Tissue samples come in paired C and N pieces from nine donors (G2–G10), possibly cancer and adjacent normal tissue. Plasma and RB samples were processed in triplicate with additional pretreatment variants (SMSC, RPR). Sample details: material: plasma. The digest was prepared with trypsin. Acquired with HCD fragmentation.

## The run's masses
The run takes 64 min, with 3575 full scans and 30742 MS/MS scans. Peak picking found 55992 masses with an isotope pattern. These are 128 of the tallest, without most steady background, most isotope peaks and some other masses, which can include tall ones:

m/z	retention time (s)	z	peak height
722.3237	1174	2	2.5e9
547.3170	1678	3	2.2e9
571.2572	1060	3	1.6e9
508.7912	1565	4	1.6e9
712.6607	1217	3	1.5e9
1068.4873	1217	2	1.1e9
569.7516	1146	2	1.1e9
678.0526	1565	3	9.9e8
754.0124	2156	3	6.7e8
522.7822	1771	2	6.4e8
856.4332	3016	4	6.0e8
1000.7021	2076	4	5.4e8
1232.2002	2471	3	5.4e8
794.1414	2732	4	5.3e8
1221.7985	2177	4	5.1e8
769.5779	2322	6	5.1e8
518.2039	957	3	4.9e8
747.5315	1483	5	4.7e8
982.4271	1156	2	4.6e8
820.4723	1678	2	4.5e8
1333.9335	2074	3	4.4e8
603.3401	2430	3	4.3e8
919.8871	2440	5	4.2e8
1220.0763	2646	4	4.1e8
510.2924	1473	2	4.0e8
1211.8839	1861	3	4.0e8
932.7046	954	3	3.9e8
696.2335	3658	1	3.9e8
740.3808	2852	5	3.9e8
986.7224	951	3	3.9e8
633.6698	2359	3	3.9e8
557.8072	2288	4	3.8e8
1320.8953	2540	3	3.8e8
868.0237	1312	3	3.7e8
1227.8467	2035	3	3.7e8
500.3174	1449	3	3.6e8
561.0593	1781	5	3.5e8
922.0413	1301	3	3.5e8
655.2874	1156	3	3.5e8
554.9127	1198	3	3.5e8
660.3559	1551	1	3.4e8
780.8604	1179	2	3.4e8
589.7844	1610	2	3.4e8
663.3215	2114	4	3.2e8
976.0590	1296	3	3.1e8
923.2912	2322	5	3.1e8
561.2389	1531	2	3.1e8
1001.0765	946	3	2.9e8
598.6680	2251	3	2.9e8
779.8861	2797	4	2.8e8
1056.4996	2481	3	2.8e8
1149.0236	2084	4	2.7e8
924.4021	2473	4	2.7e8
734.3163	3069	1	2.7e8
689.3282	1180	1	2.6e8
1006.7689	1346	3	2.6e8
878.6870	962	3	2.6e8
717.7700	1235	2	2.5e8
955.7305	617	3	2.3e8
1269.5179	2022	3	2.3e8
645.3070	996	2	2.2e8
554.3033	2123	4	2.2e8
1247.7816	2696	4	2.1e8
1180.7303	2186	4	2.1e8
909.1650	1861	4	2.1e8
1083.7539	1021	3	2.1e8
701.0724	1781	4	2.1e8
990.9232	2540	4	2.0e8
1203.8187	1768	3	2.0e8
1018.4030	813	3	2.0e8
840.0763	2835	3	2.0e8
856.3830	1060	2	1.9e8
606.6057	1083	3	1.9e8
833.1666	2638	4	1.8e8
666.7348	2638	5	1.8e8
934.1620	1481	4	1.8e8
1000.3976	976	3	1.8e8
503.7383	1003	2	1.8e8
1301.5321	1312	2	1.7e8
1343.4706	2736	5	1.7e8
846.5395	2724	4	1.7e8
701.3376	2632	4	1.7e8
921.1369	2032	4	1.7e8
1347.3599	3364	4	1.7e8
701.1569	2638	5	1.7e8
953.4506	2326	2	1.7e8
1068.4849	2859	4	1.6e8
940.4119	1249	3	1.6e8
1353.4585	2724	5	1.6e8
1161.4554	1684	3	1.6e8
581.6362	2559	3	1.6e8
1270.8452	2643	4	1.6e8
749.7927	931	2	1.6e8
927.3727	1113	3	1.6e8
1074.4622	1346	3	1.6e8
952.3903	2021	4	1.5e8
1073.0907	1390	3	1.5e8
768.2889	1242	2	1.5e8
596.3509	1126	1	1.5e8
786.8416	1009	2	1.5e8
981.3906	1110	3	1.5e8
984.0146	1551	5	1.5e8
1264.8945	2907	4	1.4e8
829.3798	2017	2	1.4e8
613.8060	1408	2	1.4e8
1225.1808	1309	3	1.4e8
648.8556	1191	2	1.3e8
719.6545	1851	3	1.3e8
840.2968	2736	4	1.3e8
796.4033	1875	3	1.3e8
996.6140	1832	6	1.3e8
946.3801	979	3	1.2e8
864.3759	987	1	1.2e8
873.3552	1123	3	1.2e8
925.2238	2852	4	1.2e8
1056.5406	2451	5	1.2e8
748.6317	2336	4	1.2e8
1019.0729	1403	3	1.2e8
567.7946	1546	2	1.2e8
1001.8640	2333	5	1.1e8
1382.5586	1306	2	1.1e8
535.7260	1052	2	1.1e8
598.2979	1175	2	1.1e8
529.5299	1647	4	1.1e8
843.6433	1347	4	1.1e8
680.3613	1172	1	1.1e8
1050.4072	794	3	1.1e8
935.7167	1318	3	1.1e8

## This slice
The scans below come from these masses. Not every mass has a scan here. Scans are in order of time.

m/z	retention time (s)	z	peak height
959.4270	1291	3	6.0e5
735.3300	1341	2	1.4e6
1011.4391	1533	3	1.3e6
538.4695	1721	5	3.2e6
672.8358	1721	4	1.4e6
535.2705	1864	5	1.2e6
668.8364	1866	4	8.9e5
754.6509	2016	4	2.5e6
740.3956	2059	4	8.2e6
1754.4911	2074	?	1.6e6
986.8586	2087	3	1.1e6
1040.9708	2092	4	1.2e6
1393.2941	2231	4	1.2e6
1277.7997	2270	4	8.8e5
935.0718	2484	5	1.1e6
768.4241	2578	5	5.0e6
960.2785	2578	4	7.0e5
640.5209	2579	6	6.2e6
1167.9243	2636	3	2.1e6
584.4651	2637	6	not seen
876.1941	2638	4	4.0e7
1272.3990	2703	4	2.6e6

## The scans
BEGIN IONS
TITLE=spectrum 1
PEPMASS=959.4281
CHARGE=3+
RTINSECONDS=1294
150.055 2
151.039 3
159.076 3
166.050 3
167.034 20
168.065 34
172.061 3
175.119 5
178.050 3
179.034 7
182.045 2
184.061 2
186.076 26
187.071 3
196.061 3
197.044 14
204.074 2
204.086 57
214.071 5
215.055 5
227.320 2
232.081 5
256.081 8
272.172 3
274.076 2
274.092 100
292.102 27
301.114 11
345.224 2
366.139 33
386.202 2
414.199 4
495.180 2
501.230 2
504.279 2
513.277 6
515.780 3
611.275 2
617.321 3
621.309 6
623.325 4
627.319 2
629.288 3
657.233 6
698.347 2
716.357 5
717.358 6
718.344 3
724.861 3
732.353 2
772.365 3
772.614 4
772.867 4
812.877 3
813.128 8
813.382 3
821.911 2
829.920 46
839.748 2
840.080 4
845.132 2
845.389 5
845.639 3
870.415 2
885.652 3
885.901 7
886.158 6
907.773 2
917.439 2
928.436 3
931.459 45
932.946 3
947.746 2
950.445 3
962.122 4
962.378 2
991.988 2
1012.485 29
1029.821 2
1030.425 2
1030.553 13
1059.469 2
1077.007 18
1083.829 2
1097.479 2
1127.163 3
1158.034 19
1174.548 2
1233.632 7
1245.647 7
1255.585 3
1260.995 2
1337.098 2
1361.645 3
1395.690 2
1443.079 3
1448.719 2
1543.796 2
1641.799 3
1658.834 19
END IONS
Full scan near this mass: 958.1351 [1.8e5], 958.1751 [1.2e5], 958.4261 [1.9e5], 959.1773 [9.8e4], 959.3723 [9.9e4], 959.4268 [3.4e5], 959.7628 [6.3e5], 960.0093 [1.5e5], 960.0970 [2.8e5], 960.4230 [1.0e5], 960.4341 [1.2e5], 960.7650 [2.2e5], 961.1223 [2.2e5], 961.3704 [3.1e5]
Suggested sequence: DANISQPETTKEGLR, glycosylated (about 1216 Da of glycan, composition uncertain), taking the precursor as the M+1 isotope peak
P(correct): 90%
Alternative assignments: none
Ions assigned:
- 175.119: y_1
- 345.224: y_3
- 1030.553: y_9
- 515.780: y_9++
- 1245.647: y_11
- 623.325: y_11++
- 1543.796: y_14
- 187.071: b_2
- 301.114: b_3
- 414.199: b_4
- 501.230: b_5
- 629.288: b_6
- 611.275: b_6-H2O
- 159.076: a_2
- 386.202: a_4
- 168.065: HexNAc-2H2O
- 186.076: HexNAc-H2O
- 204.086: HexNAc
- 366.139: HexHexNAc
- 621.309: Y1+++
- 829.920: Y0++
- 931.459: Y1++
- 1658.834: Y0

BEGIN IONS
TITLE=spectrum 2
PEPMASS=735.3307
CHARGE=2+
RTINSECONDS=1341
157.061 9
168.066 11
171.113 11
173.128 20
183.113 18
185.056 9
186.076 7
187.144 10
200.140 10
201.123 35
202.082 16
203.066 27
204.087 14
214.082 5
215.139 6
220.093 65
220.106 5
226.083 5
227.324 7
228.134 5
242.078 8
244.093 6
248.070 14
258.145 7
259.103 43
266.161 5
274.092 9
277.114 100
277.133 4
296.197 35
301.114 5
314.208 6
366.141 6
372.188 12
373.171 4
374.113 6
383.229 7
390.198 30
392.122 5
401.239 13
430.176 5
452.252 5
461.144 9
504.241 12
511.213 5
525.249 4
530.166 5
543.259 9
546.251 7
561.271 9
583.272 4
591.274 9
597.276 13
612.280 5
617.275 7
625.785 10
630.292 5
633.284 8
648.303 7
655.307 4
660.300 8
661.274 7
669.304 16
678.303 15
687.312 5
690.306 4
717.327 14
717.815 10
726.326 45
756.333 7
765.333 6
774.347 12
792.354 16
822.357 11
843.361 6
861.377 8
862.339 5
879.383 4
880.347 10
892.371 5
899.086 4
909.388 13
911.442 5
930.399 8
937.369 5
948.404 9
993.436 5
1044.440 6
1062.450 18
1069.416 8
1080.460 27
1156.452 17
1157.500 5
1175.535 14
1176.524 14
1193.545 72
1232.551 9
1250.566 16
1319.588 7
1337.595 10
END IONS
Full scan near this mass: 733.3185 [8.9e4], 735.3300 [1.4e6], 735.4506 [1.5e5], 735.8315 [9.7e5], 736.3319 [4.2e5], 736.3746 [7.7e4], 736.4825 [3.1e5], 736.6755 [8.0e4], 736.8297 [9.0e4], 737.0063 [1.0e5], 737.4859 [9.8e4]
Suggested sequence: VTISC(cam)SGSSSNIGSN
P(correct): 99%
Alternative assignments: none
Ions assigned:
- 220.093: y_2
- 277.114: y_3
- 390.198: y_4
- 504.241: y_5
- 591.274: y_6
- 678.303: y_7
- 765.333: y_8
- 822.357: y_9
- 909.388: y_10
- 1069.416: y_11
- 1156.452: y_12
- 201.123: b_2
- 314.208: b_3
- 401.239: b_4
- 561.271: b_5
- 648.303: b_6
- 792.354: b_8
- 879.383: b_9
- 1080.460: b_11
- 1193.545: b_12
- 1250.566: b_13
- 1337.595: b_14
- 202.082: y_2-H2O
- 203.066: y_2-NH3
- 259.103: y_3-H2O
- 372.188: y_4-H2O
- 373.171: y_4-NH3
- 660.300: y_7-H2O
- 661.274: y_7-NH3
- 892.371: y_10-NH3
- 183.113: b_2-H2O
- 296.197: b_3-H2O
- 383.229: b_4-H2O
- 543.259: b_5-H2O
- 630.292: b_6-H2O
- 687.312: b_7-H2O
- 774.347: b_8-H2O
- 861.377: b_9-H2O
- 948.404: b_10-H2O
- 1062.450: b_11-H2O
- 1175.535: b_12-H2O
- 1176.524: b_12-NH3
- 1232.551: b_13-H2O
- 1319.588: b_14-H2O
- 173.128: a_2
- 726.326: parent-H2O++
- 171.113: IG internal
- 187.144: TI-CO internal
- 200.140: NI-CO internal
- 215.139: TI internal
- 228.134: NI internal
- 248.070: SC(cam) internal
- 258.145: IGS internal
- 392.122: SC(cam)SG internal

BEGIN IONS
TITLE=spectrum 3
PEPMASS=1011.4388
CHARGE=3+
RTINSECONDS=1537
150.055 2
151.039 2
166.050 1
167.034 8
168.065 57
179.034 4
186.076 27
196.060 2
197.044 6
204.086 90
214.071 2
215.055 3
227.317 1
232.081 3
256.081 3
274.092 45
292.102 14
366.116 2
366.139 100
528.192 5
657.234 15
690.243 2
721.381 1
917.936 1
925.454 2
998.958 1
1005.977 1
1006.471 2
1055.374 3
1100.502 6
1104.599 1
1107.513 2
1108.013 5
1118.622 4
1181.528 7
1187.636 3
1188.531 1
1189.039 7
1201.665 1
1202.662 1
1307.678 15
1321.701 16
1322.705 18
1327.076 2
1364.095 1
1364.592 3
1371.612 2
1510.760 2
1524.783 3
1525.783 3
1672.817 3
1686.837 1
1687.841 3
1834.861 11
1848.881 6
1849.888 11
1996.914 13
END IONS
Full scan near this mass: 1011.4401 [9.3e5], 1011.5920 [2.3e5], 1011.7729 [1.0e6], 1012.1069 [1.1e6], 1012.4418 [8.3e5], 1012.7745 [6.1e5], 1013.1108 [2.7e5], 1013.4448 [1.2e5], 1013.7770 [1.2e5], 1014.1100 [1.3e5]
Suggested sequence: unknown

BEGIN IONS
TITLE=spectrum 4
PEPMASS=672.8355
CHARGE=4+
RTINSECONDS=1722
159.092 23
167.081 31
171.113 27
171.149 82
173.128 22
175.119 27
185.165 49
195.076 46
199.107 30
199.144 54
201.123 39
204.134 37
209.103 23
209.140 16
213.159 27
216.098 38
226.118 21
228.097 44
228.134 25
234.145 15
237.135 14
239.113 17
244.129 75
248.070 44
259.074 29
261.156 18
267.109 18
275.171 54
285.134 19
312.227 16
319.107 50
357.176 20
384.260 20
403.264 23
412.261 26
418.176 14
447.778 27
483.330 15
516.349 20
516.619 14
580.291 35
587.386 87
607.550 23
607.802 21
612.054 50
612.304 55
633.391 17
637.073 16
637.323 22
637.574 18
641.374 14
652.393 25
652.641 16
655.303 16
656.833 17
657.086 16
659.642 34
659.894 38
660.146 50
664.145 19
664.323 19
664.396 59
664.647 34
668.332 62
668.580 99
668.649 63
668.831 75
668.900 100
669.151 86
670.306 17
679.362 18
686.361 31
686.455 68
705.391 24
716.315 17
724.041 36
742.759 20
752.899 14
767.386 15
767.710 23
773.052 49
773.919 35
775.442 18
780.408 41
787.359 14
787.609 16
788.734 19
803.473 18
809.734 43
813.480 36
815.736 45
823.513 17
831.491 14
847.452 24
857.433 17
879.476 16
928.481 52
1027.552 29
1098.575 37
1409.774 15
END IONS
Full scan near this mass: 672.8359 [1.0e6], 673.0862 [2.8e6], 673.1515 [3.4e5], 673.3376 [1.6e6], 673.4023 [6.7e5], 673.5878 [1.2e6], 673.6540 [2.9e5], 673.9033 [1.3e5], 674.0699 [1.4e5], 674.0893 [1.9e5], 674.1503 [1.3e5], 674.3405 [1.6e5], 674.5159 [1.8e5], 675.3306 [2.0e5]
Suggested sequence: SGVQM(ox)NTNFFHESGLEAHVALKAGK
P(correct): 99%
Alternative assignments: none
Ions assigned:
- 204.134: y_2
- 275.171: y_3
- 403.264: y_4
- 516.349: y_5
- 587.386: y_6
- 686.455: y_7
- 823.513: y_8
- 412.261: y_8++
- 447.778: y_9++
- 1409.774: y_14
- 705.391: y_14++
- 773.919: y_15++
- 847.452: y_16++
- 724.041: y_20+++
- 773.052: y_21+++
- 815.736: y_22+++
- 612.054: y_22++++
- 244.129: b_3
- 226.118: b_3-H2O
- 656.833: parent-CH4SO++++
- 668.332: parent-H2O++++
- 668.580: parent-NH3++++
- 384.260: ALKA internal
- 612.304: y_22++++ isotope
- 657.086: parent-CH4SO++++ isotope
- 668.831: parent-NH3++++ isotope

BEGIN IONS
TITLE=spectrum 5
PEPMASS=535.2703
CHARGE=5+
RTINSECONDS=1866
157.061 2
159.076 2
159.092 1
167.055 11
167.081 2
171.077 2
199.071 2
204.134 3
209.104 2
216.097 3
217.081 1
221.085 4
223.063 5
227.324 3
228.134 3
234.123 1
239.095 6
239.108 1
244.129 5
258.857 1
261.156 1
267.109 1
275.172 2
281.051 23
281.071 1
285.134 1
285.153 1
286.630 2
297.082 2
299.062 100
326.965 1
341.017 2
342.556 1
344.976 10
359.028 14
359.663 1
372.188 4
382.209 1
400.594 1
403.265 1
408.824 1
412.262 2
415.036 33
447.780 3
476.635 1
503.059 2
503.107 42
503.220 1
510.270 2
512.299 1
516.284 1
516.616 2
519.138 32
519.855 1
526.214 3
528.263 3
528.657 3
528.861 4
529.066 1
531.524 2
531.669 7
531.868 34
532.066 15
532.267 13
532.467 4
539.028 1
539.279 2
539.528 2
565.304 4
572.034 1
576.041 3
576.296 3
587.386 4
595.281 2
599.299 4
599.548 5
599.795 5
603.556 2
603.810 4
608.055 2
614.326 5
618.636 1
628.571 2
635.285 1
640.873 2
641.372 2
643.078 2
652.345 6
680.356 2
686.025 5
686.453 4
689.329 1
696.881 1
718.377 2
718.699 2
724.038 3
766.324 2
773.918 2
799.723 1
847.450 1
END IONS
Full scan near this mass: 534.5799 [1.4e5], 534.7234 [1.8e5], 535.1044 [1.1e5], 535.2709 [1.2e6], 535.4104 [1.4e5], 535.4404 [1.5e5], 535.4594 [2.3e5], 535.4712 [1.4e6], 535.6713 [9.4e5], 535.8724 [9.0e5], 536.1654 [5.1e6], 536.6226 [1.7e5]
Relative to scan 4, this peptide measures about 16.00 Da lighter. The peaks in common include scan 4's y_4, y_6, y_7, y_8++, y_9++, y_15++, y_16++ and y_20+++.
Suggested sequence: SGVQMNTNFFHESGLEAHVALKAGK
P(correct): 99%
Alternative assignments: none
Ions assigned:
- 204.134: y_2
- 275.172: y_3
- 403.265: y_4
- 587.386: y_6
- 686.453: y_7
- 412.262: y_8++
- 447.780: y_9++
- 512.299: y_10++
- 640.873: y_13++
- 773.918: y_15++
- 516.284: y_15+++
- 847.450: y_16++
- 565.304: y_16+++
- 614.326: y_17+++
- 652.345: y_18+++
- 686.025: y_19+++
- 724.038: y_20+++
- 244.129: b_3
- 372.188: b_4
- 503.220: b_5
- 696.881: y_14-NH3++
- 531.669: parent-H2O^5
- 531.868: parent-NH3^5
- 516.616: y_15+++ isotope
- 532.066: parent-NH3^5 isotope
- 532.267: parent-NH3^5 2nd isotope
- 532.467: parent-NH3^5 3rd isotope
- 641.372: y_13++ isotope

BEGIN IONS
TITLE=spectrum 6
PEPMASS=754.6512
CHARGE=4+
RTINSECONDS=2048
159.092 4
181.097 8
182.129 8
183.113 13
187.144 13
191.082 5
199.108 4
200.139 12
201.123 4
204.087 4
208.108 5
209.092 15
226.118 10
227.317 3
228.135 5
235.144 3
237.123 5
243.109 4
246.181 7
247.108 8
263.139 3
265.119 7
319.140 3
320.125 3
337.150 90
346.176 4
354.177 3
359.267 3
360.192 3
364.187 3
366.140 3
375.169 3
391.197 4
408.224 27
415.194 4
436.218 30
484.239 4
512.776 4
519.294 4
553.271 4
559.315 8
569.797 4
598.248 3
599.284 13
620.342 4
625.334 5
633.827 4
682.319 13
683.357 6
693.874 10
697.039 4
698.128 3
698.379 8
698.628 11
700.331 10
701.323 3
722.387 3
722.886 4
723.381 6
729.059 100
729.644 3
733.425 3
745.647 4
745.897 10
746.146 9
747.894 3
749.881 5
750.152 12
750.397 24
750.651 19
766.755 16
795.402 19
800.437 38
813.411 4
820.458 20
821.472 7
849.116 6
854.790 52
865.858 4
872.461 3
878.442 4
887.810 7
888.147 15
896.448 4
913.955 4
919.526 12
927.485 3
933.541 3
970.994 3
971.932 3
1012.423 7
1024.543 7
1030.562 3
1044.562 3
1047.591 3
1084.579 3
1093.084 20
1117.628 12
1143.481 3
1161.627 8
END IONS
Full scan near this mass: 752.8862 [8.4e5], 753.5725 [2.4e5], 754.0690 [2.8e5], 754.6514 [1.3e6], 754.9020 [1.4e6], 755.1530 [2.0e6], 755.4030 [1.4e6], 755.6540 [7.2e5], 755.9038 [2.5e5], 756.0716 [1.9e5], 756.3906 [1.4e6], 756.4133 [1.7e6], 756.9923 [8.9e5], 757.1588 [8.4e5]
Suggested sequence: EPQVYTLPPSRDELTKNQVSLTC(cam)LVK
P(correct): 99%
Alternative assignments: none
Ions assigned:
- 246.181: y_2
- 359.267: y_3
- 519.294: y_4
- 620.342: y_5
- 733.425: y_6
- 820.458: y_7
- 919.526: y_8
- 1047.591: y_9
- 1161.627: y_10
- 1044.562: y_18++
- 1093.084: y_19++
- 729.059: y_19+++
- 766.755: y_20+++
- 800.437: y_21+++
- 854.790: y_22+++
- 887.810: y_23+++
- 698.128: y_24++++
- 722.387: y_25++++
- 813.411: b_14++
- 1030.562: y_9-NH3
- 1084.579: y_19-NH3++
- 209.092: b_2-H2O
- 337.150: b_3-H2O
- 436.218: b_4-H2O
- 599.284: b_5-H2O
- 700.331: b_6-H2O
- 199.108: a_2
- 750.152: parent-H2O++++
- 750.397: parent-NH3++++
- 183.113: SL-H2O internal
- 200.139: QV-CO internal
- 201.123: SL internal
- 226.118: PQ internal
- 228.135: QV internal
- 235.144: VY-CO internal
- 237.123: YT-CO internal
- 243.109: NQ internal
- 247.108: YT-H2O internal
- 263.139: VY internal
- 265.119: YT internal
- 346.176: VYT-H2O internal
- 364.187: VYT internal
- 375.169: LTC(cam) internal
- 391.197: QVY internal
- 553.271: PPSRD internal
- 682.319: PPSRDE internal
- 698.379: y_24++++ isotope
- 698.628: y_24++++ 2nd isotope
- 750.651: parent-NH3++++ isotope
- 888.147: y_23+++ isotope

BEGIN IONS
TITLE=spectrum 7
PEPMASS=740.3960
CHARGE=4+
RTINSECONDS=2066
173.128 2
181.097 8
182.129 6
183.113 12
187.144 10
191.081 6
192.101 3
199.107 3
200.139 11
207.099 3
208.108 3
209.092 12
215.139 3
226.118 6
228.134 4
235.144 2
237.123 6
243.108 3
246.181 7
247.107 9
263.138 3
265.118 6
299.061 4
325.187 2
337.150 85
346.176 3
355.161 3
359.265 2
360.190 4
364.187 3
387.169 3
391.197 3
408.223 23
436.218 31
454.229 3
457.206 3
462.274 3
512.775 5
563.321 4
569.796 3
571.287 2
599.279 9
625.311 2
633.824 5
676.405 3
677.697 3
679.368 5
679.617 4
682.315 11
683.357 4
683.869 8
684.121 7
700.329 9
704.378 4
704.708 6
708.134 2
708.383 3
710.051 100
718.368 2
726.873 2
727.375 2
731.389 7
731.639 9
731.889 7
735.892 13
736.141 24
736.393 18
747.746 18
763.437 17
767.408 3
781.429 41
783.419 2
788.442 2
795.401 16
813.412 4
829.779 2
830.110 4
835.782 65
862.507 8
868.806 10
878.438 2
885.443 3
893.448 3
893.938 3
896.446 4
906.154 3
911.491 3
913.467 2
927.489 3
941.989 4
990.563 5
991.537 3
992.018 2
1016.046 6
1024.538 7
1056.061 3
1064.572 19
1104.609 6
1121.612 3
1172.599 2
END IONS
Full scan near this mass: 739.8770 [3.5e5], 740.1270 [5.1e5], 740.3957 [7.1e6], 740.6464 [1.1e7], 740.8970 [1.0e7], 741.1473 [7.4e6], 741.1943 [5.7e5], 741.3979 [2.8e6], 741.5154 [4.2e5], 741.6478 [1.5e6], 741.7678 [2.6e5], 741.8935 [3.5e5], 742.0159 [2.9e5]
Relative to scan 6, this peptide measures about 57.02 Da lighter. The peaks in common include that scan's b_14++, y_2 and y_3. Shifted by that mass: that scan's y_4 to 462.274, y_5 to 563.321, y_6 to 676.405, y_7 to 763.437, y_8 to 862.507.
Suggested sequence: EPQVYTLPPSRDELTKNQVSLTCLVK
P(correct): 99%
Alternative assignments: none
Ions assigned:
- 246.181: y_2
- 359.265: y_3
- 462.274: y_4
- 563.321: y_5
- 676.405: y_6
- 763.437: y_7
- 862.507: y_8
- 990.563: y_9
- 1104.609: y_10
- 788.442: y_14++
- 1016.046: y_18++
- 677.697: y_18+++
- 1064.572: y_19++
- 710.051: y_19+++
- 747.746: y_20+++
- 781.429: y_21+++
- 835.782: y_22+++
- 868.806: y_23+++
- 911.491: y_24+++
- 683.869: y_24++++
- 708.134: y_25++++
- 355.161: b_3
- 454.229: b_4
- 813.412: b_14++
- 1056.061: y_19-NH3++
- 209.092: b_2-H2O
- 337.150: b_3-H2O
- 436.218: b_4-H2O
- 599.279: b_5-H2O
- 700.329: b_6-H2O
- 199.107: a_2
- 735.892: parent-H2O++++
- 736.141: parent-NH3++++
- 187.144: TL-CO internal
- 200.139: QV-CO internal
- 215.139: TL internal
- 226.118: PQ internal
- 228.134: QV internal
- 235.144: VY-CO internal
- 237.123: YT-CO internal
- 243.108: NQ internal
- 247.107: YT-H2O internal
- 263.138: VY internal
- 265.118: YT internal
- 325.187: PQV internal
- 346.176: VYT-H2O internal
- 364.187: VYT internal
- 391.197: QVY internal
- 682.315: PPSRDE internal
- 684.121: y_24++++ isotope
- 708.383: y_25++++ isotope
- 736.393: parent-NH3++++ isotope

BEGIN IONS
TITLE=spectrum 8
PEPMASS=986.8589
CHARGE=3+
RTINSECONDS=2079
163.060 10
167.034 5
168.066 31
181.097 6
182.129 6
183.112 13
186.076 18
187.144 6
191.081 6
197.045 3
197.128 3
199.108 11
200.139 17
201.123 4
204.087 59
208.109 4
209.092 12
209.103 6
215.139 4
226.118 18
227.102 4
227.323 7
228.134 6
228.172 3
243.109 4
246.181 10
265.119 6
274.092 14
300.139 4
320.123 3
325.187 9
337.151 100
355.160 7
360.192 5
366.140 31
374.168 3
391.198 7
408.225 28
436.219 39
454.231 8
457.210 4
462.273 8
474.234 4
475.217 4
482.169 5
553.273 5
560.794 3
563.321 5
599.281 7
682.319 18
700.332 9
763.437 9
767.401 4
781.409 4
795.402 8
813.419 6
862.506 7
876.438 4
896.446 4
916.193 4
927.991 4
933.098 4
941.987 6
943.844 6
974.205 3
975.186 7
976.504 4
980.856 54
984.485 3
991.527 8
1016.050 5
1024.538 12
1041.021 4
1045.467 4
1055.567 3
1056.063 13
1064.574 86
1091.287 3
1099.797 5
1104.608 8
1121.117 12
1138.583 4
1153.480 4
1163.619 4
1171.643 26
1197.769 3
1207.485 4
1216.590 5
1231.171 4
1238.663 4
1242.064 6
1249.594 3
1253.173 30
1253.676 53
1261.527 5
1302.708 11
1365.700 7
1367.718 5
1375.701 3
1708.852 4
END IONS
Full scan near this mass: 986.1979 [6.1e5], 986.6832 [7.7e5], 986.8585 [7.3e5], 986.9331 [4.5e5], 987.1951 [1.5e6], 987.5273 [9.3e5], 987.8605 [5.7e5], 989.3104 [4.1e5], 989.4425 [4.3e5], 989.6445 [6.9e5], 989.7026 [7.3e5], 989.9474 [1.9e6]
Same neutral mass as scan 7, at another charge and at about the same time. The peaks in common include that scan's y_2, y_4, y_5, y_7, y_8, y_10, y_18++ and y_19++.
Suggested sequence: EPQVYTLPPSRDELTKNQVSLTCLVK
P(correct): 99%
Alternative assignments: none
Ions assigned:
- 246.181: y_2
- 462.273: y_4
- 563.321: y_5
- 763.437: y_7
- 862.506: y_8
- 1104.608: y_10
- 1016.050: y_18++
- 1064.574: y_19++
- 1121.117: y_20++
- 1171.643: y_21++
- 1253.173: y_22++
- 1302.708: y_23++
- 943.844: y_25+++
- 227.102: b_2
- 355.160: b_3
- 454.231: b_4
- 813.419: b_14++
- 927.991: b_16++
- 228.172: y_2-H2O
- 1055.567: y_19-H2O++
- 1056.063: y_19-NH3++
- 209.092: b_2-H2O
- 337.151: b_3-H2O
- 436.219: b_4-H2O
- 599.281: b_5-H2O
- 700.332: b_6-H2O
- 1708.852: b_15-H2O
- 199.108: a_2
- 980.856: parent-H2O+++
- 183.112: SL-H2O internal
- 187.144: TL-CO internal
- 197.128: TL-H2O internal
- 200.139: QV-CO internal
- 201.123: SL internal
- 215.139: TL internal
- 226.118: PQ internal
- 228.134: QV internal
- 243.109: NQ internal
- 265.119: YT internal
- 325.187: PQV internal
- 391.198: QVY internal
- 553.273: PPSRD internal
- 682.319: PPSRDE internal
- 1253.676: y_22++ isotope

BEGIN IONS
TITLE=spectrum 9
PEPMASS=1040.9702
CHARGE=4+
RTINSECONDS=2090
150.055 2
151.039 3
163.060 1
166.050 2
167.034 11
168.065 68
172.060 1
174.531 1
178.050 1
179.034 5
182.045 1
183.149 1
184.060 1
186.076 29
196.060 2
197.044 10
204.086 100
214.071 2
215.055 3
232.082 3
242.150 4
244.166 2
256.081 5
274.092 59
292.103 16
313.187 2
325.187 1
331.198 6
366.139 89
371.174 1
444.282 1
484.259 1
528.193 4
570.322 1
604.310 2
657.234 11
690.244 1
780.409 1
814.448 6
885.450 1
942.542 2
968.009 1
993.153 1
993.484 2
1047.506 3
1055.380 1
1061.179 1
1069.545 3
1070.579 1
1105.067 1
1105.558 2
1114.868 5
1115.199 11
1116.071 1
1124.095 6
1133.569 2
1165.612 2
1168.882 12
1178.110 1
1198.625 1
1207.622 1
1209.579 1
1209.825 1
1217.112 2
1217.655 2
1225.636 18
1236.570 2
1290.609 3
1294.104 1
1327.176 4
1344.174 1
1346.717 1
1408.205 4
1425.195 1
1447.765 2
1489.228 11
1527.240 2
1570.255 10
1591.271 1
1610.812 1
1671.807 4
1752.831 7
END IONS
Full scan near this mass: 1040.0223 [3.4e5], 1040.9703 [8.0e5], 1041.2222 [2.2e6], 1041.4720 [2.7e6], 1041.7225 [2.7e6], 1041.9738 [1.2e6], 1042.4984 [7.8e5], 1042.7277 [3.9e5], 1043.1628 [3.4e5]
Suggested sequence: LQAPLN(HexNAc4Hex5NeuAc1)YTEFQKPIC(cam)LPSK
P(correct): 90%
Alternative assignments: none
Ions assigned:
- 331.198: y_3
- 444.282: y_4
- 604.310: y_5
- 814.448: y_7
- 942.542: y_8
- 1217.655: y_10
- 1346.717: y_11
- 1447.765: y_12
- 1610.812: y_13
- 968.009: y_16++
- 242.150: b_2
- 313.187: b_3
- 168.065: HexNAc-2H2O
- 186.076: HexNAc-H2O
- 204.086: HexNAc
- 274.092: NeuAc-H2O
- 292.103: NeuAc
- 366.139: HexHexNAc
- 528.193: Hex2HexNAc
- 657.234: HexHexNAcNeuAc
- 993.153: Y4+++
- 1124.095: Y0++
- 1225.636: Y1++
- 1327.176: Y2++
- 1408.205: Y3++
- 1489.228: Y4++
- 1570.255: Y5++
- 325.187: PLN internal
- 371.174: PIC(cam) internal
- 484.259: PIC(cam)L internal
- 993.484: Y4+++ isotope

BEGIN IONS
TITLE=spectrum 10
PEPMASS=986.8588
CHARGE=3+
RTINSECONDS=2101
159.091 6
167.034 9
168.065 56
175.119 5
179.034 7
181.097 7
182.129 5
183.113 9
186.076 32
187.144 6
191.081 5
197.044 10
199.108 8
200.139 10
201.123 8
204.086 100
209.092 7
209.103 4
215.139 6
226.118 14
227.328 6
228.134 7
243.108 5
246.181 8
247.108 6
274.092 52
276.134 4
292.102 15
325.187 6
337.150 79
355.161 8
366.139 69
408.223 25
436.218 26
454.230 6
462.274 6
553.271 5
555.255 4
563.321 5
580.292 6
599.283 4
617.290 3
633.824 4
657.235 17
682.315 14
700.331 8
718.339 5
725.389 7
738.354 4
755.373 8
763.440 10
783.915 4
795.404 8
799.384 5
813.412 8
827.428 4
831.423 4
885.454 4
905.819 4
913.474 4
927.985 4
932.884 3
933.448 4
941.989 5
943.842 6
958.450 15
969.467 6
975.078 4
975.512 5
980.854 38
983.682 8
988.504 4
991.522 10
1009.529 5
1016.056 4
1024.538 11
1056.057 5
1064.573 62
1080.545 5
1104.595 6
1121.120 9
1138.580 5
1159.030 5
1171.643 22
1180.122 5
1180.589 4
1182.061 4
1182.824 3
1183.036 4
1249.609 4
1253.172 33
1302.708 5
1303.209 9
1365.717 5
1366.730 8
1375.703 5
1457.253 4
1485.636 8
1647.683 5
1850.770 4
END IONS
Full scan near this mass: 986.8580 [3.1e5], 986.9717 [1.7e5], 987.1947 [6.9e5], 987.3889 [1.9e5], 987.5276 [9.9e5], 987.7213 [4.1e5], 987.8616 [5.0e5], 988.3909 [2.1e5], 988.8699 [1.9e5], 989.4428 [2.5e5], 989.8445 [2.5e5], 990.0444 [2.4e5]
Same precursor as scan 8 and at about the same time. Shared peaks include that scan's y_10, y_18++, y_19++, y_20++, y_21++, y_22++, y_23++ and y_25+++.
Suggested sequence: EPQVYTLPPSRDELTKNQVSLTCLVK
P(correct): 99%
Alternative assignments: none
Ions assigned:
- 246.181: y_2
- 462.274: y_4
- 563.321: y_5
- 763.440: y_7
- 1104.595: y_10
- 1016.056: y_18++
- 1064.573: y_19++
- 1121.120: y_20++
- 1171.643: y_21++
- 1253.172: y_22++
- 1302.708: y_23++
- 1366.730: y_24++
- 943.842: y_25+++
- 355.161: b_3
- 454.230: b_4
- 617.290: b_5
- 718.339: b_6
- 831.423: b_7
- 813.412: b_14++
- 927.985: b_16++
- 1056.057: y_19-NH3++
- 209.092: b_2-H2O
- 337.150: b_3-H2O
- 436.218: b_4-H2O
- 599.283: b_5-H2O
- 700.331: b_6-H2O
- 199.108: a_2
- 980.854: parent-H2O+++
- 325.187: PQV internal
- 553.271: PPSRD internal
- 682.315: PPSRDE internal
- 1303.209: y_23++ isotope

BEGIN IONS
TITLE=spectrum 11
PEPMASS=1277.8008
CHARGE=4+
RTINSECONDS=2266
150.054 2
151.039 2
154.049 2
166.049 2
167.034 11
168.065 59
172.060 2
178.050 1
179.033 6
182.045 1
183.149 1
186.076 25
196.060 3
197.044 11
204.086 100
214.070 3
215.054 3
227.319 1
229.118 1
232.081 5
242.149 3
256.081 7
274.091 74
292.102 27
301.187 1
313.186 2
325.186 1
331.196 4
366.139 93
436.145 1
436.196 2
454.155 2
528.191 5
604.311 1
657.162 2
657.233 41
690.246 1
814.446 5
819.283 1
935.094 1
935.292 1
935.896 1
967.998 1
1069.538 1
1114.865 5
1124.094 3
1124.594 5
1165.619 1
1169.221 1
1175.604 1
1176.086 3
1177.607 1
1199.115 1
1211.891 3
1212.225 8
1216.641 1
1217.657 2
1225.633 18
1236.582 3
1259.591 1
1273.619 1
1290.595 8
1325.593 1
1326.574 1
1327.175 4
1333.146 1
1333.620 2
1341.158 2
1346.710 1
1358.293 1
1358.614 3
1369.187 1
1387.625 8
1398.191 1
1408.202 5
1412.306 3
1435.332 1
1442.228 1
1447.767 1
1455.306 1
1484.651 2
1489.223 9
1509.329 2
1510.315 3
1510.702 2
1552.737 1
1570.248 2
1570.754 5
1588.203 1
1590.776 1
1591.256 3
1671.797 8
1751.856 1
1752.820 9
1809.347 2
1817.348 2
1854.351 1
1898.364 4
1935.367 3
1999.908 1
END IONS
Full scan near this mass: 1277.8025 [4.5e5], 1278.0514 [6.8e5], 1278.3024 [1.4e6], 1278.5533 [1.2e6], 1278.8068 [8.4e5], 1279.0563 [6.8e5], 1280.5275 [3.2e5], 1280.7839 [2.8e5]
Suggested sequence: LQAPLN(HexNAc5Hex6NeuAc3)YTEFQKPIC(cam)LPSK
P(correct): 90%
Alternative assignments: none
Ions assigned:
- 331.196: y_3
- 604.311: y_5
- 814.446: y_7
- 1217.657: y_10
- 1346.710: y_11
- 1447.767: y_12
- 967.998: y_16++
- 242.149: b_2
- 313.186: b_3
- 168.065: HexNAc-2H2O
- 186.076: HexNAc-H2O
- 204.086: HexNAc
- 274.091: NeuAc-H2O
- 292.102: NeuAc
- 366.139: HexHexNAc
- 528.191: Hex2HexNAc
- 657.233: HexHexNAcNeuAc
- 1124.094: Y0++
- 1225.633: Y1++
- 1327.175: Y2++
- 1408.202: Y3++
- 1489.223: Y4++
- 1570.248: Y5++
- 325.186: PLN internal
- 1124.594: Y0++ isotope
- 1570.754: Y5++ isotope

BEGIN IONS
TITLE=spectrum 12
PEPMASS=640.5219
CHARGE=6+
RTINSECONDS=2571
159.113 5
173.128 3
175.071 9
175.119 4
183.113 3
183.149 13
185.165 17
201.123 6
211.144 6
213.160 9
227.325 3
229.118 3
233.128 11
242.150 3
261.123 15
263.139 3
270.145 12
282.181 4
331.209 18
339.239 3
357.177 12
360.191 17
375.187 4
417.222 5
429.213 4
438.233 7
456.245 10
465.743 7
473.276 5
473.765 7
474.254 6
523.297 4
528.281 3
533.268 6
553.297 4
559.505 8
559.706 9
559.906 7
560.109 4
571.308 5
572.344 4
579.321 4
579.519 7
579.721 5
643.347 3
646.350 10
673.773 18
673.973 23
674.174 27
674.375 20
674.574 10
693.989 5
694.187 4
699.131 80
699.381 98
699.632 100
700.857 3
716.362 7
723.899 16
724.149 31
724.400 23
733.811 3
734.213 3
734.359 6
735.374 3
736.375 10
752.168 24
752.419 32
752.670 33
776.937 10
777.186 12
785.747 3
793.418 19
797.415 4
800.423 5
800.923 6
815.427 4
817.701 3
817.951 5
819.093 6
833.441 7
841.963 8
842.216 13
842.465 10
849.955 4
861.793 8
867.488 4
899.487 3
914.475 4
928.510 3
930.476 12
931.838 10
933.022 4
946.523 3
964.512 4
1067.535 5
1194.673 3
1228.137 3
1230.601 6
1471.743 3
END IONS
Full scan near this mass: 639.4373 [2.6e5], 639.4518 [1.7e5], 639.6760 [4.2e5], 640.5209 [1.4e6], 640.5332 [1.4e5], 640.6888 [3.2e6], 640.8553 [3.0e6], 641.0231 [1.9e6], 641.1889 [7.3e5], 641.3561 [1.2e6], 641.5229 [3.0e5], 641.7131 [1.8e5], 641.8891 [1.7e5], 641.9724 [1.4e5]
Suggested sequence: SSLSVPYVIVPLKTGLQEVEVKAAVYHHFISDGVR
P(correct): 99%
Alternative assignments: none
Ions assigned:
- 175.119: y_1
- 331.209: y_3
- 533.268: y_5
- 646.350: y_6
- 793.418: y_7
- 930.476: y_8
- 465.743: y_8++
- 1067.535: y_9
- 1230.601: y_10
- 700.857: y_12++
- 1471.743: y_13
- 736.375: y_13++
- 800.423: y_14++
- 849.955: y_15++
- 914.475: y_16++
- 1228.137: y_22++
- 819.093: y_22+++
- 861.793: y_23+++
- 899.487: y_24+++
- 931.838: y_25+++
- 175.071: b_2
- 375.187: b_4
- 474.254: b_5
- 571.308: b_6
- 833.441: b_8
- 946.523: b_9
- 429.213: y_4-NH3
- 270.145: b_3-H2O
- 357.177: b_4-H2O
- 456.245: b_5-H2O
- 553.297: b_6-H2O
- 716.362: b_7-H2O
- 815.427: b_8-H2O
- 928.510: b_9-H2O
- 242.150: AAV internal
- 339.239: PLK internal
- 360.191: VPY internal
- 473.276: PYVI internal
- 572.344: PYVIV internal
- 800.923: y_14++ isotope

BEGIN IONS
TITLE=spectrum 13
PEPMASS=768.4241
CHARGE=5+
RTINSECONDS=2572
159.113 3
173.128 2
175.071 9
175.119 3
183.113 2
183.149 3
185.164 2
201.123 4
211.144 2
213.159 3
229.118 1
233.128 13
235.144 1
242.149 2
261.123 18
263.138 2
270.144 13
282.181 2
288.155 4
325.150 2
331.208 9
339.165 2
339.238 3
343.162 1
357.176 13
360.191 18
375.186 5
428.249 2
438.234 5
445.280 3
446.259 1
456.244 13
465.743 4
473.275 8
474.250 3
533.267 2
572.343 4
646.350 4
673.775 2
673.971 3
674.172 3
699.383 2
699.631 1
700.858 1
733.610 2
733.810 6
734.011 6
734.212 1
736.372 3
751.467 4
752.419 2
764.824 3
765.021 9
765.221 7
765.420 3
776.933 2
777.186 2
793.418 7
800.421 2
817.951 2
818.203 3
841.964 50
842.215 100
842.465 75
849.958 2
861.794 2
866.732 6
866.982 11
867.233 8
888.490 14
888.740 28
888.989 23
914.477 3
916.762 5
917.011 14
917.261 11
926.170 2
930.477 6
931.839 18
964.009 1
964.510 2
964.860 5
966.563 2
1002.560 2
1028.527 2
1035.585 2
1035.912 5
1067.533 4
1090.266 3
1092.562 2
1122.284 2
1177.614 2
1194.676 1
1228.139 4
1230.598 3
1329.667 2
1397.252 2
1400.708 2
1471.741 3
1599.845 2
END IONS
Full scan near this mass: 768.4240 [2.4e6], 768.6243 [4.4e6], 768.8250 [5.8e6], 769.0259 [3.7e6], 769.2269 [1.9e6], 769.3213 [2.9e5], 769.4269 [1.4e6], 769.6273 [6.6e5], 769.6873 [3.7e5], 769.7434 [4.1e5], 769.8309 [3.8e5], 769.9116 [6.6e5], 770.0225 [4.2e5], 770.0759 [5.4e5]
Same neutral mass as scan 12, at another charge and at about the same time. The peaks in common include that scan's y_13, y_13++, y_14++, y_15++, y_16++, y_22++, y_23+++ and y_25+++.
Suggested sequence: SSLSVPYVIVPLKTGLQEVEVKAAVYHHFISDGVR
P(correct): 99%
Alternative assignments: none
Ions assigned:
- 175.119: y_1
- 331.208: y_3
- 533.267: y_5
- 646.350: y_6
- 793.418: y_7
- 930.477: y_8
- 465.743: y_8++
- 1067.533: y_9
- 1230.598: y_10
- 1329.667: y_11
- 1400.708: y_12
- 700.858: y_12++
- 1471.741: y_13
- 736.372: y_13++
- 1599.845: y_14
- 800.421: y_14++
- 849.958: y_15++
- 914.477: y_16++
- 964.009: y_17++
- 1028.527: y_18++
- 1092.562: y_19++
- 1177.614: y_21++
- 1228.139: y_22++
- 861.794: y_23+++
- 1397.252: y_25++
- 931.839: y_25+++
- 964.860: y_26+++
- 1002.560: y_27+++
- 1035.585: y_28+++
- 1122.284: y_30+++
- 733.610: y_33^5
- 175.071: b_2
- 288.155: b_3
- 375.186: b_4
- 270.144: b_3-H2O
- 357.176: b_4-H2O
- 456.244: b_5-H2O
- 764.824: parent-H2O^5
- 765.021: parent-NH3^5
- 242.149: AAV internal
- 339.238: PLK internal
- 360.191: VPY internal
- 428.249: EVKA internal
- 473.275: PYVI internal
- 572.343: PYVIV internal
- 733.810: y_33^5 isotope
- 734.011: y_33^5 2nd isotope
- 734.212: y_33^5 3rd isotope
- 765.221: parent-NH3^5 isotope
- 765.420: parent-NH3^5 2nd isotope
- 964.510: y_17++ isotope
- 1035.912: y_28+++ isotope

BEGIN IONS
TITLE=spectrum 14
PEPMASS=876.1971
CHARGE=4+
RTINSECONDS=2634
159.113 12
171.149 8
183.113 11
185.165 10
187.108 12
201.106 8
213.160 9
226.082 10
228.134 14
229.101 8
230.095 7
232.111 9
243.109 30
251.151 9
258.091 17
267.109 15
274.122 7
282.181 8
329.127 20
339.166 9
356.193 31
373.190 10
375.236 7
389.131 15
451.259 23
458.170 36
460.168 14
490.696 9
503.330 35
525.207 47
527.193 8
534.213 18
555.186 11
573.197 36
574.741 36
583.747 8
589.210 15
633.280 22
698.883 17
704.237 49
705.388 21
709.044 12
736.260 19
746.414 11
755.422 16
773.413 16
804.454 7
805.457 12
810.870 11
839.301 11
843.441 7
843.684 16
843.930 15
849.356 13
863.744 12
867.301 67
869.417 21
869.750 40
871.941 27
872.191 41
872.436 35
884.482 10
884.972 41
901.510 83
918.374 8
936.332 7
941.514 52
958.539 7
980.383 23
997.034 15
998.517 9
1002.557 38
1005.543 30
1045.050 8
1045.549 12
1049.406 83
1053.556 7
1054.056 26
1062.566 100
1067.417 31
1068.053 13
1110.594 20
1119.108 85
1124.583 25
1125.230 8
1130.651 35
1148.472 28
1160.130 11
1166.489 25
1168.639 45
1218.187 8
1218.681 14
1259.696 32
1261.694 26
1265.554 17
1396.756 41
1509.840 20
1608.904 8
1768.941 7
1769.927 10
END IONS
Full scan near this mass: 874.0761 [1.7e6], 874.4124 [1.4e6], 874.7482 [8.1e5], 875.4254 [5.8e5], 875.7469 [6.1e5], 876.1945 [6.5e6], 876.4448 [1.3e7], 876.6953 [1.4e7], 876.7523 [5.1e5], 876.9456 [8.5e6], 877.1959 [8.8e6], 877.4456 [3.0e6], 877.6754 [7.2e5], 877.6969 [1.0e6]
Suggested sequence: PMC(cam)AEDYLSVVLNQLC(cam)VLHEKTPVSDRVTK
P(correct): 55%
Alternative assignments: MPC(cam)AEDYLSVVLNQLC(cam)VLHEKTPVSDRVTK (confidence 15%)
The peaks leave doubt about the order of one residue pair.
Ions assigned for the leading candidate:
- 503.330: y_4
- 705.388: y_6
- 804.454: y_7
- 901.510: y_8
- 451.259: y_8++
- 1002.557: y_9
- 1130.651: y_10
- 1259.696: y_11
- 1396.756: y_12
- 698.883: y_12++
- 1509.840: y_13
- 755.422: y_13++
- 1608.904: y_14
- 1768.941: y_15
- 884.972: y_15++
- 941.514: y_16++
- 1005.543: y_17++
- 1062.566: y_18++
- 1119.108: y_19++
- 746.414: y_19+++
- 1168.639: y_20++
- 1261.694: y_22++
- 229.101: b_2
- 389.131: b_3
- 460.168: b_4
- 589.210: b_5
- 704.237: b_6
- 867.301: b_7
- 980.383: b_8
- 1067.417: b_9
- 1166.489: b_10
- 1265.554: b_11
- 884.482: y_8-NH3
- 997.034: y_17-NH3++
- 1053.556: y_18-H2O++
- 1054.056: y_18-NH3++
- 1110.594: y_19-NH3++
- 1160.130: y_20-NH3++
- 1049.406: b_9-H2O
- 1148.472: b_10-H2O
- 201.106: a_2
- 839.301: a_7
- 871.941: parent-NH3++++
- 159.113: SV-CO internal
- 185.165: VL-CO internal
- 187.108: SV internal
- 213.160: VL internal
- 228.134: LN internal
- 243.109: NQ internal
- 251.151: LH internal
- 267.109: HE internal
- 274.122: LC(cam) internal
- 356.193: LNQ internal
- 373.190: LC(cam)V internal
- 872.191: parent-NH3++++ isotope
- 872.436: parent-NH3++++ 2nd isotope

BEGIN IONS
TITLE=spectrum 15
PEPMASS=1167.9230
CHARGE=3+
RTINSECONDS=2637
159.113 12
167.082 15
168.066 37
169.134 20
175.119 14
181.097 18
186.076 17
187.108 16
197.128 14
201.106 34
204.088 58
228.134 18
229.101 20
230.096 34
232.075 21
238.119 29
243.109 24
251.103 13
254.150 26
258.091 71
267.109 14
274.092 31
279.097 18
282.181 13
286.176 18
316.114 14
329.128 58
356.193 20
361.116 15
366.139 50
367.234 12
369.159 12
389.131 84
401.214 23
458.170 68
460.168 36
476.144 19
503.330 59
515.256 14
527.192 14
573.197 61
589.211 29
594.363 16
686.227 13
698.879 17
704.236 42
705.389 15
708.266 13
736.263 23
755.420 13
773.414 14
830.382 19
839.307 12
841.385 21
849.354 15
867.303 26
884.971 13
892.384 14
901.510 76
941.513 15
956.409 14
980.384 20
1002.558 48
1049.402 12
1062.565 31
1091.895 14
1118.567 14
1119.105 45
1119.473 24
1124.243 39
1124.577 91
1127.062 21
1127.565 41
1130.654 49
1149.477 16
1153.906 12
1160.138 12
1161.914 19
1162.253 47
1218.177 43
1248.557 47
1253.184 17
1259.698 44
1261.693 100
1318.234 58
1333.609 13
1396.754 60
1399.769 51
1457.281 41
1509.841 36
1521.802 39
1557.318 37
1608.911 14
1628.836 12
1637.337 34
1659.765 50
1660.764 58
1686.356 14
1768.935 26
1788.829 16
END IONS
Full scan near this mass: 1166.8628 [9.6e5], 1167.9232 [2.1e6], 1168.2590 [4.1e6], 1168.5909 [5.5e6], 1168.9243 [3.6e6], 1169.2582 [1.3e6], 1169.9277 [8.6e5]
Suggested sequence: MPC(cam)AEDYLSVVLNQLC(cam)VLHEKTPVSDRVTK
P(correct): 99%
Alternative assignments: none
Ions assigned:
- 503.330: y_4
- 705.389: y_6
- 901.510: y_8
- 1002.558: y_9
- 1130.654: y_10
- 1259.698: y_11
- 1396.754: y_12
- 698.879: y_12++
- 1509.841: y_13
- 755.420: y_13++
- 1608.911: y_14
- 1768.935: y_15
- 884.971: y_15++
- 941.513: y_16++
- 1062.565: y_18++
- 1119.105: y_19++
- 1218.177: y_21++
- 1261.693: y_22++
- 1318.234: y_23++
- 1399.769: y_24++
- 1457.281: y_25++
- 1521.802: y_26++
- 1557.318: y_27++
- 1637.337: y_28++
- 1091.895: y_28+++
- 1124.243: y_29+++
- 229.101: b_2
- 389.131: b_3
- 460.168: b_4
- 589.211: b_5
- 704.236: b_6
- 867.303: b_7
- 980.384: b_8
- 1160.138: y_20-NH3++
- 1253.184: y_22-NH3++
- 686.227: b_6-H2O
- 1049.402: b_9-H2O
- 201.106: a_2
- 839.307: a_7
- 1161.914: parent-H2O+++
- 1162.253: parent-NH3+++
- 159.113: SV-CO internal
- 169.134: PV-CO internal
- 187.108: SV internal
- 197.128: PV internal
- 228.134: LN internal
- 230.096: PC(cam)-CO internal
- 232.075: C(cam)A internal
- 243.109: NQ internal
- 251.103: DY-CO internal
- 258.091: PC(cam) internal
- 267.109: HE internal
- 279.097: DY internal
- 286.176: SVV internal
- 316.114: AED internal
- 329.128: PC(cam)A internal
- 356.193: LNQ internal
- 361.116: C(cam)AE internal
- 458.170: PC(cam)AE internal
- 476.144: C(cam)AED internal
- 573.197: PC(cam)AED internal
- 736.263: PC(cam)AEDY internal
- 1124.577: y_29+++ isotope
Likely also present: EC(cam)VGFEAVQEVPVGLVQPASATLYDYYNPER (3+, m/z 1167.56): y_1 175.119, y_3 401.214, y_4 515.256, y_6 841.385, b_8 892.384, y_7 956.409, y_8 1119.473, b_11 1248.557, y_10 1333.609, y_14 1659.765

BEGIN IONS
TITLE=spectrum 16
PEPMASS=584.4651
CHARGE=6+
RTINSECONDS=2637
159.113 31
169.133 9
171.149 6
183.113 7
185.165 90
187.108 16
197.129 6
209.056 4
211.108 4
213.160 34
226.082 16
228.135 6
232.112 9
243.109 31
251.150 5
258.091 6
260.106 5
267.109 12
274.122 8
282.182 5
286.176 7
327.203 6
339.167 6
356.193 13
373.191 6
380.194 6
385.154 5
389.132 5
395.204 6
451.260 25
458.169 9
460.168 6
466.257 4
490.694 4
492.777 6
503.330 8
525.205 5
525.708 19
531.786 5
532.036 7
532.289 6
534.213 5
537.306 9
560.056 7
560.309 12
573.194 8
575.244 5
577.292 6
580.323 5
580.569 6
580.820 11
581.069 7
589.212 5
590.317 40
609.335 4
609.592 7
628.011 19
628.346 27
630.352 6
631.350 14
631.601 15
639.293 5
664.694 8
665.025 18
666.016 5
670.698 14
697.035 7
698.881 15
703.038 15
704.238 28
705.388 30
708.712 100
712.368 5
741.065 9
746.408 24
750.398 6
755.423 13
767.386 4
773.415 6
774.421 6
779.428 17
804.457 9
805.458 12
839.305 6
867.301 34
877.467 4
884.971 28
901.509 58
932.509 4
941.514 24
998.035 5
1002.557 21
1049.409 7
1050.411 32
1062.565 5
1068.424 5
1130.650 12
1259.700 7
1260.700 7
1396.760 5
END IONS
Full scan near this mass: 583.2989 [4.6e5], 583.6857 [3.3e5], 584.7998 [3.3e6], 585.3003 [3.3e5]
The same neutral mass as scan 15, at another charge and at about the same time. Shared peaks include scan 15's y_10, y_11, y_12, y_12++, y_13++, y_15++, y_16++ and y_18++.
Suggested sequence: MPC(cam)AEDYLSVVLNQLC(cam)VLHEKTPVSDRVTK
P(correct): 99%
Alternative assignments: none
Ions assigned:
- 503.330: y_4
- 705.388: y_6
- 804.457: y_7
- 901.509: y_8
- 451.260: y_8++
- 1002.557: y_9
- 1130.650: y_10
- 1259.700: y_11
- 630.352: y_11++
- 1396.760: y_12
- 698.881: y_12++
- 466.257: y_12+++
- 755.423: y_13++
- 884.971: y_15++
- 590.317: y_15+++
- 941.514: y_16++
- 628.011: y_16+++
- 670.698: y_17+++
- 1062.565: y_18++
- 708.712: y_18+++
- 746.408: y_19+++
- 779.428: y_20+++
- 389.132: b_3
- 460.168: b_4
- 589.212: b_5
- 704.238: b_6
- 867.301: b_7
- 492.777: y_9-H2O++
- 932.509: y_16-H2O++
- 1049.409: b_9-H2O
- 839.305: a_7
- 159.113: SV-CO internal
- 169.133: PV-CO internal
- 185.165: VL-CO internal
- 187.108: SV internal
- 197.129: PV internal
- 213.160: VL internal
- 228.135: LN internal
- 232.112: C(cam)V-CO internal
- 243.109: NQ internal
- 251.150: LH internal
- 258.091: PC(cam) internal
- 260.106: C(cam)V internal
- 267.109: HE internal
- 274.122: LC(cam) internal
- 286.176: SVV internal
- 327.203: VLN internal
- 356.193: LNQ internal
- 373.191: LC(cam)V internal
- 380.194: LHE internal
- 395.204: HEK internal
- 458.169: PC(cam)AE internal
- 573.194: PC(cam)AED internal
- 628.346: y_16+++ isotope
- 1260.700: y_11 isotope

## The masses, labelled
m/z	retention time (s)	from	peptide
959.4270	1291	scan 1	DANISQPETTKEGLR with an N-glycan of about 1216 Da, composition not settled, taking the precursor as the M+1 isotope peak
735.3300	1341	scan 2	VTISC(cam)SGSSSNIGSN
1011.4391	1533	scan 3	unassigned
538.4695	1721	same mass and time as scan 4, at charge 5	SGVQM(ox)NTNFFHESGLEAHVALKAGK
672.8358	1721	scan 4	SGVQM(ox)NTNFFHESGLEAHVALKAGK
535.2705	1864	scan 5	SGVQMNTNFFHESGLEAHVALKAGK
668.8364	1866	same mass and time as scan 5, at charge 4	SGVQMNTNFFHESGLEAHVALKAGK
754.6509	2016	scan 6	EPQVYTLPPSRDELTKNQVSLTC(cam)LVK
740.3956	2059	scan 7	EPQVYTLPPSRDELTKNQVSLTCLVK
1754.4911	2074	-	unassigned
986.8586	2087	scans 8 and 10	EPQVYTLPPSRDELTKNQVSLTCLVK
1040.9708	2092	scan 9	LQAPLN(HexNAc4Hex5NeuAc1)YTEFQKPIC(cam)LPSK
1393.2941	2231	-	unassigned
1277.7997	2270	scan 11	LQAPLN(HexNAc5Hex6NeuAc3)YTEFQKPIC(cam)LPSK
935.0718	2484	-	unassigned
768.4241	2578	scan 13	SSLSVPYVIVPLKTGLQEVEVKAAVYHHFISDGVR
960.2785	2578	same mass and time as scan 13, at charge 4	SSLSVPYVIVPLKTGLQEVEVKAAVYHHFISDGVR
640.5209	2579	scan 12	SSLSVPYVIVPLKTGLQEVEVKAAVYHHFISDGVR
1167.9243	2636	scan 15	MPC(cam)AEDYLSVVLNQLC(cam)VLHEKTPVSDRVTK
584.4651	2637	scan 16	MPC(cam)AEDYLSVVLNQLC(cam)VLHEKTPVSDRVTK
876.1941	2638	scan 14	PMC(cam)AEDYLSVVLNQLC(cam)VLHEKTPVSDRVTK (uncertain)
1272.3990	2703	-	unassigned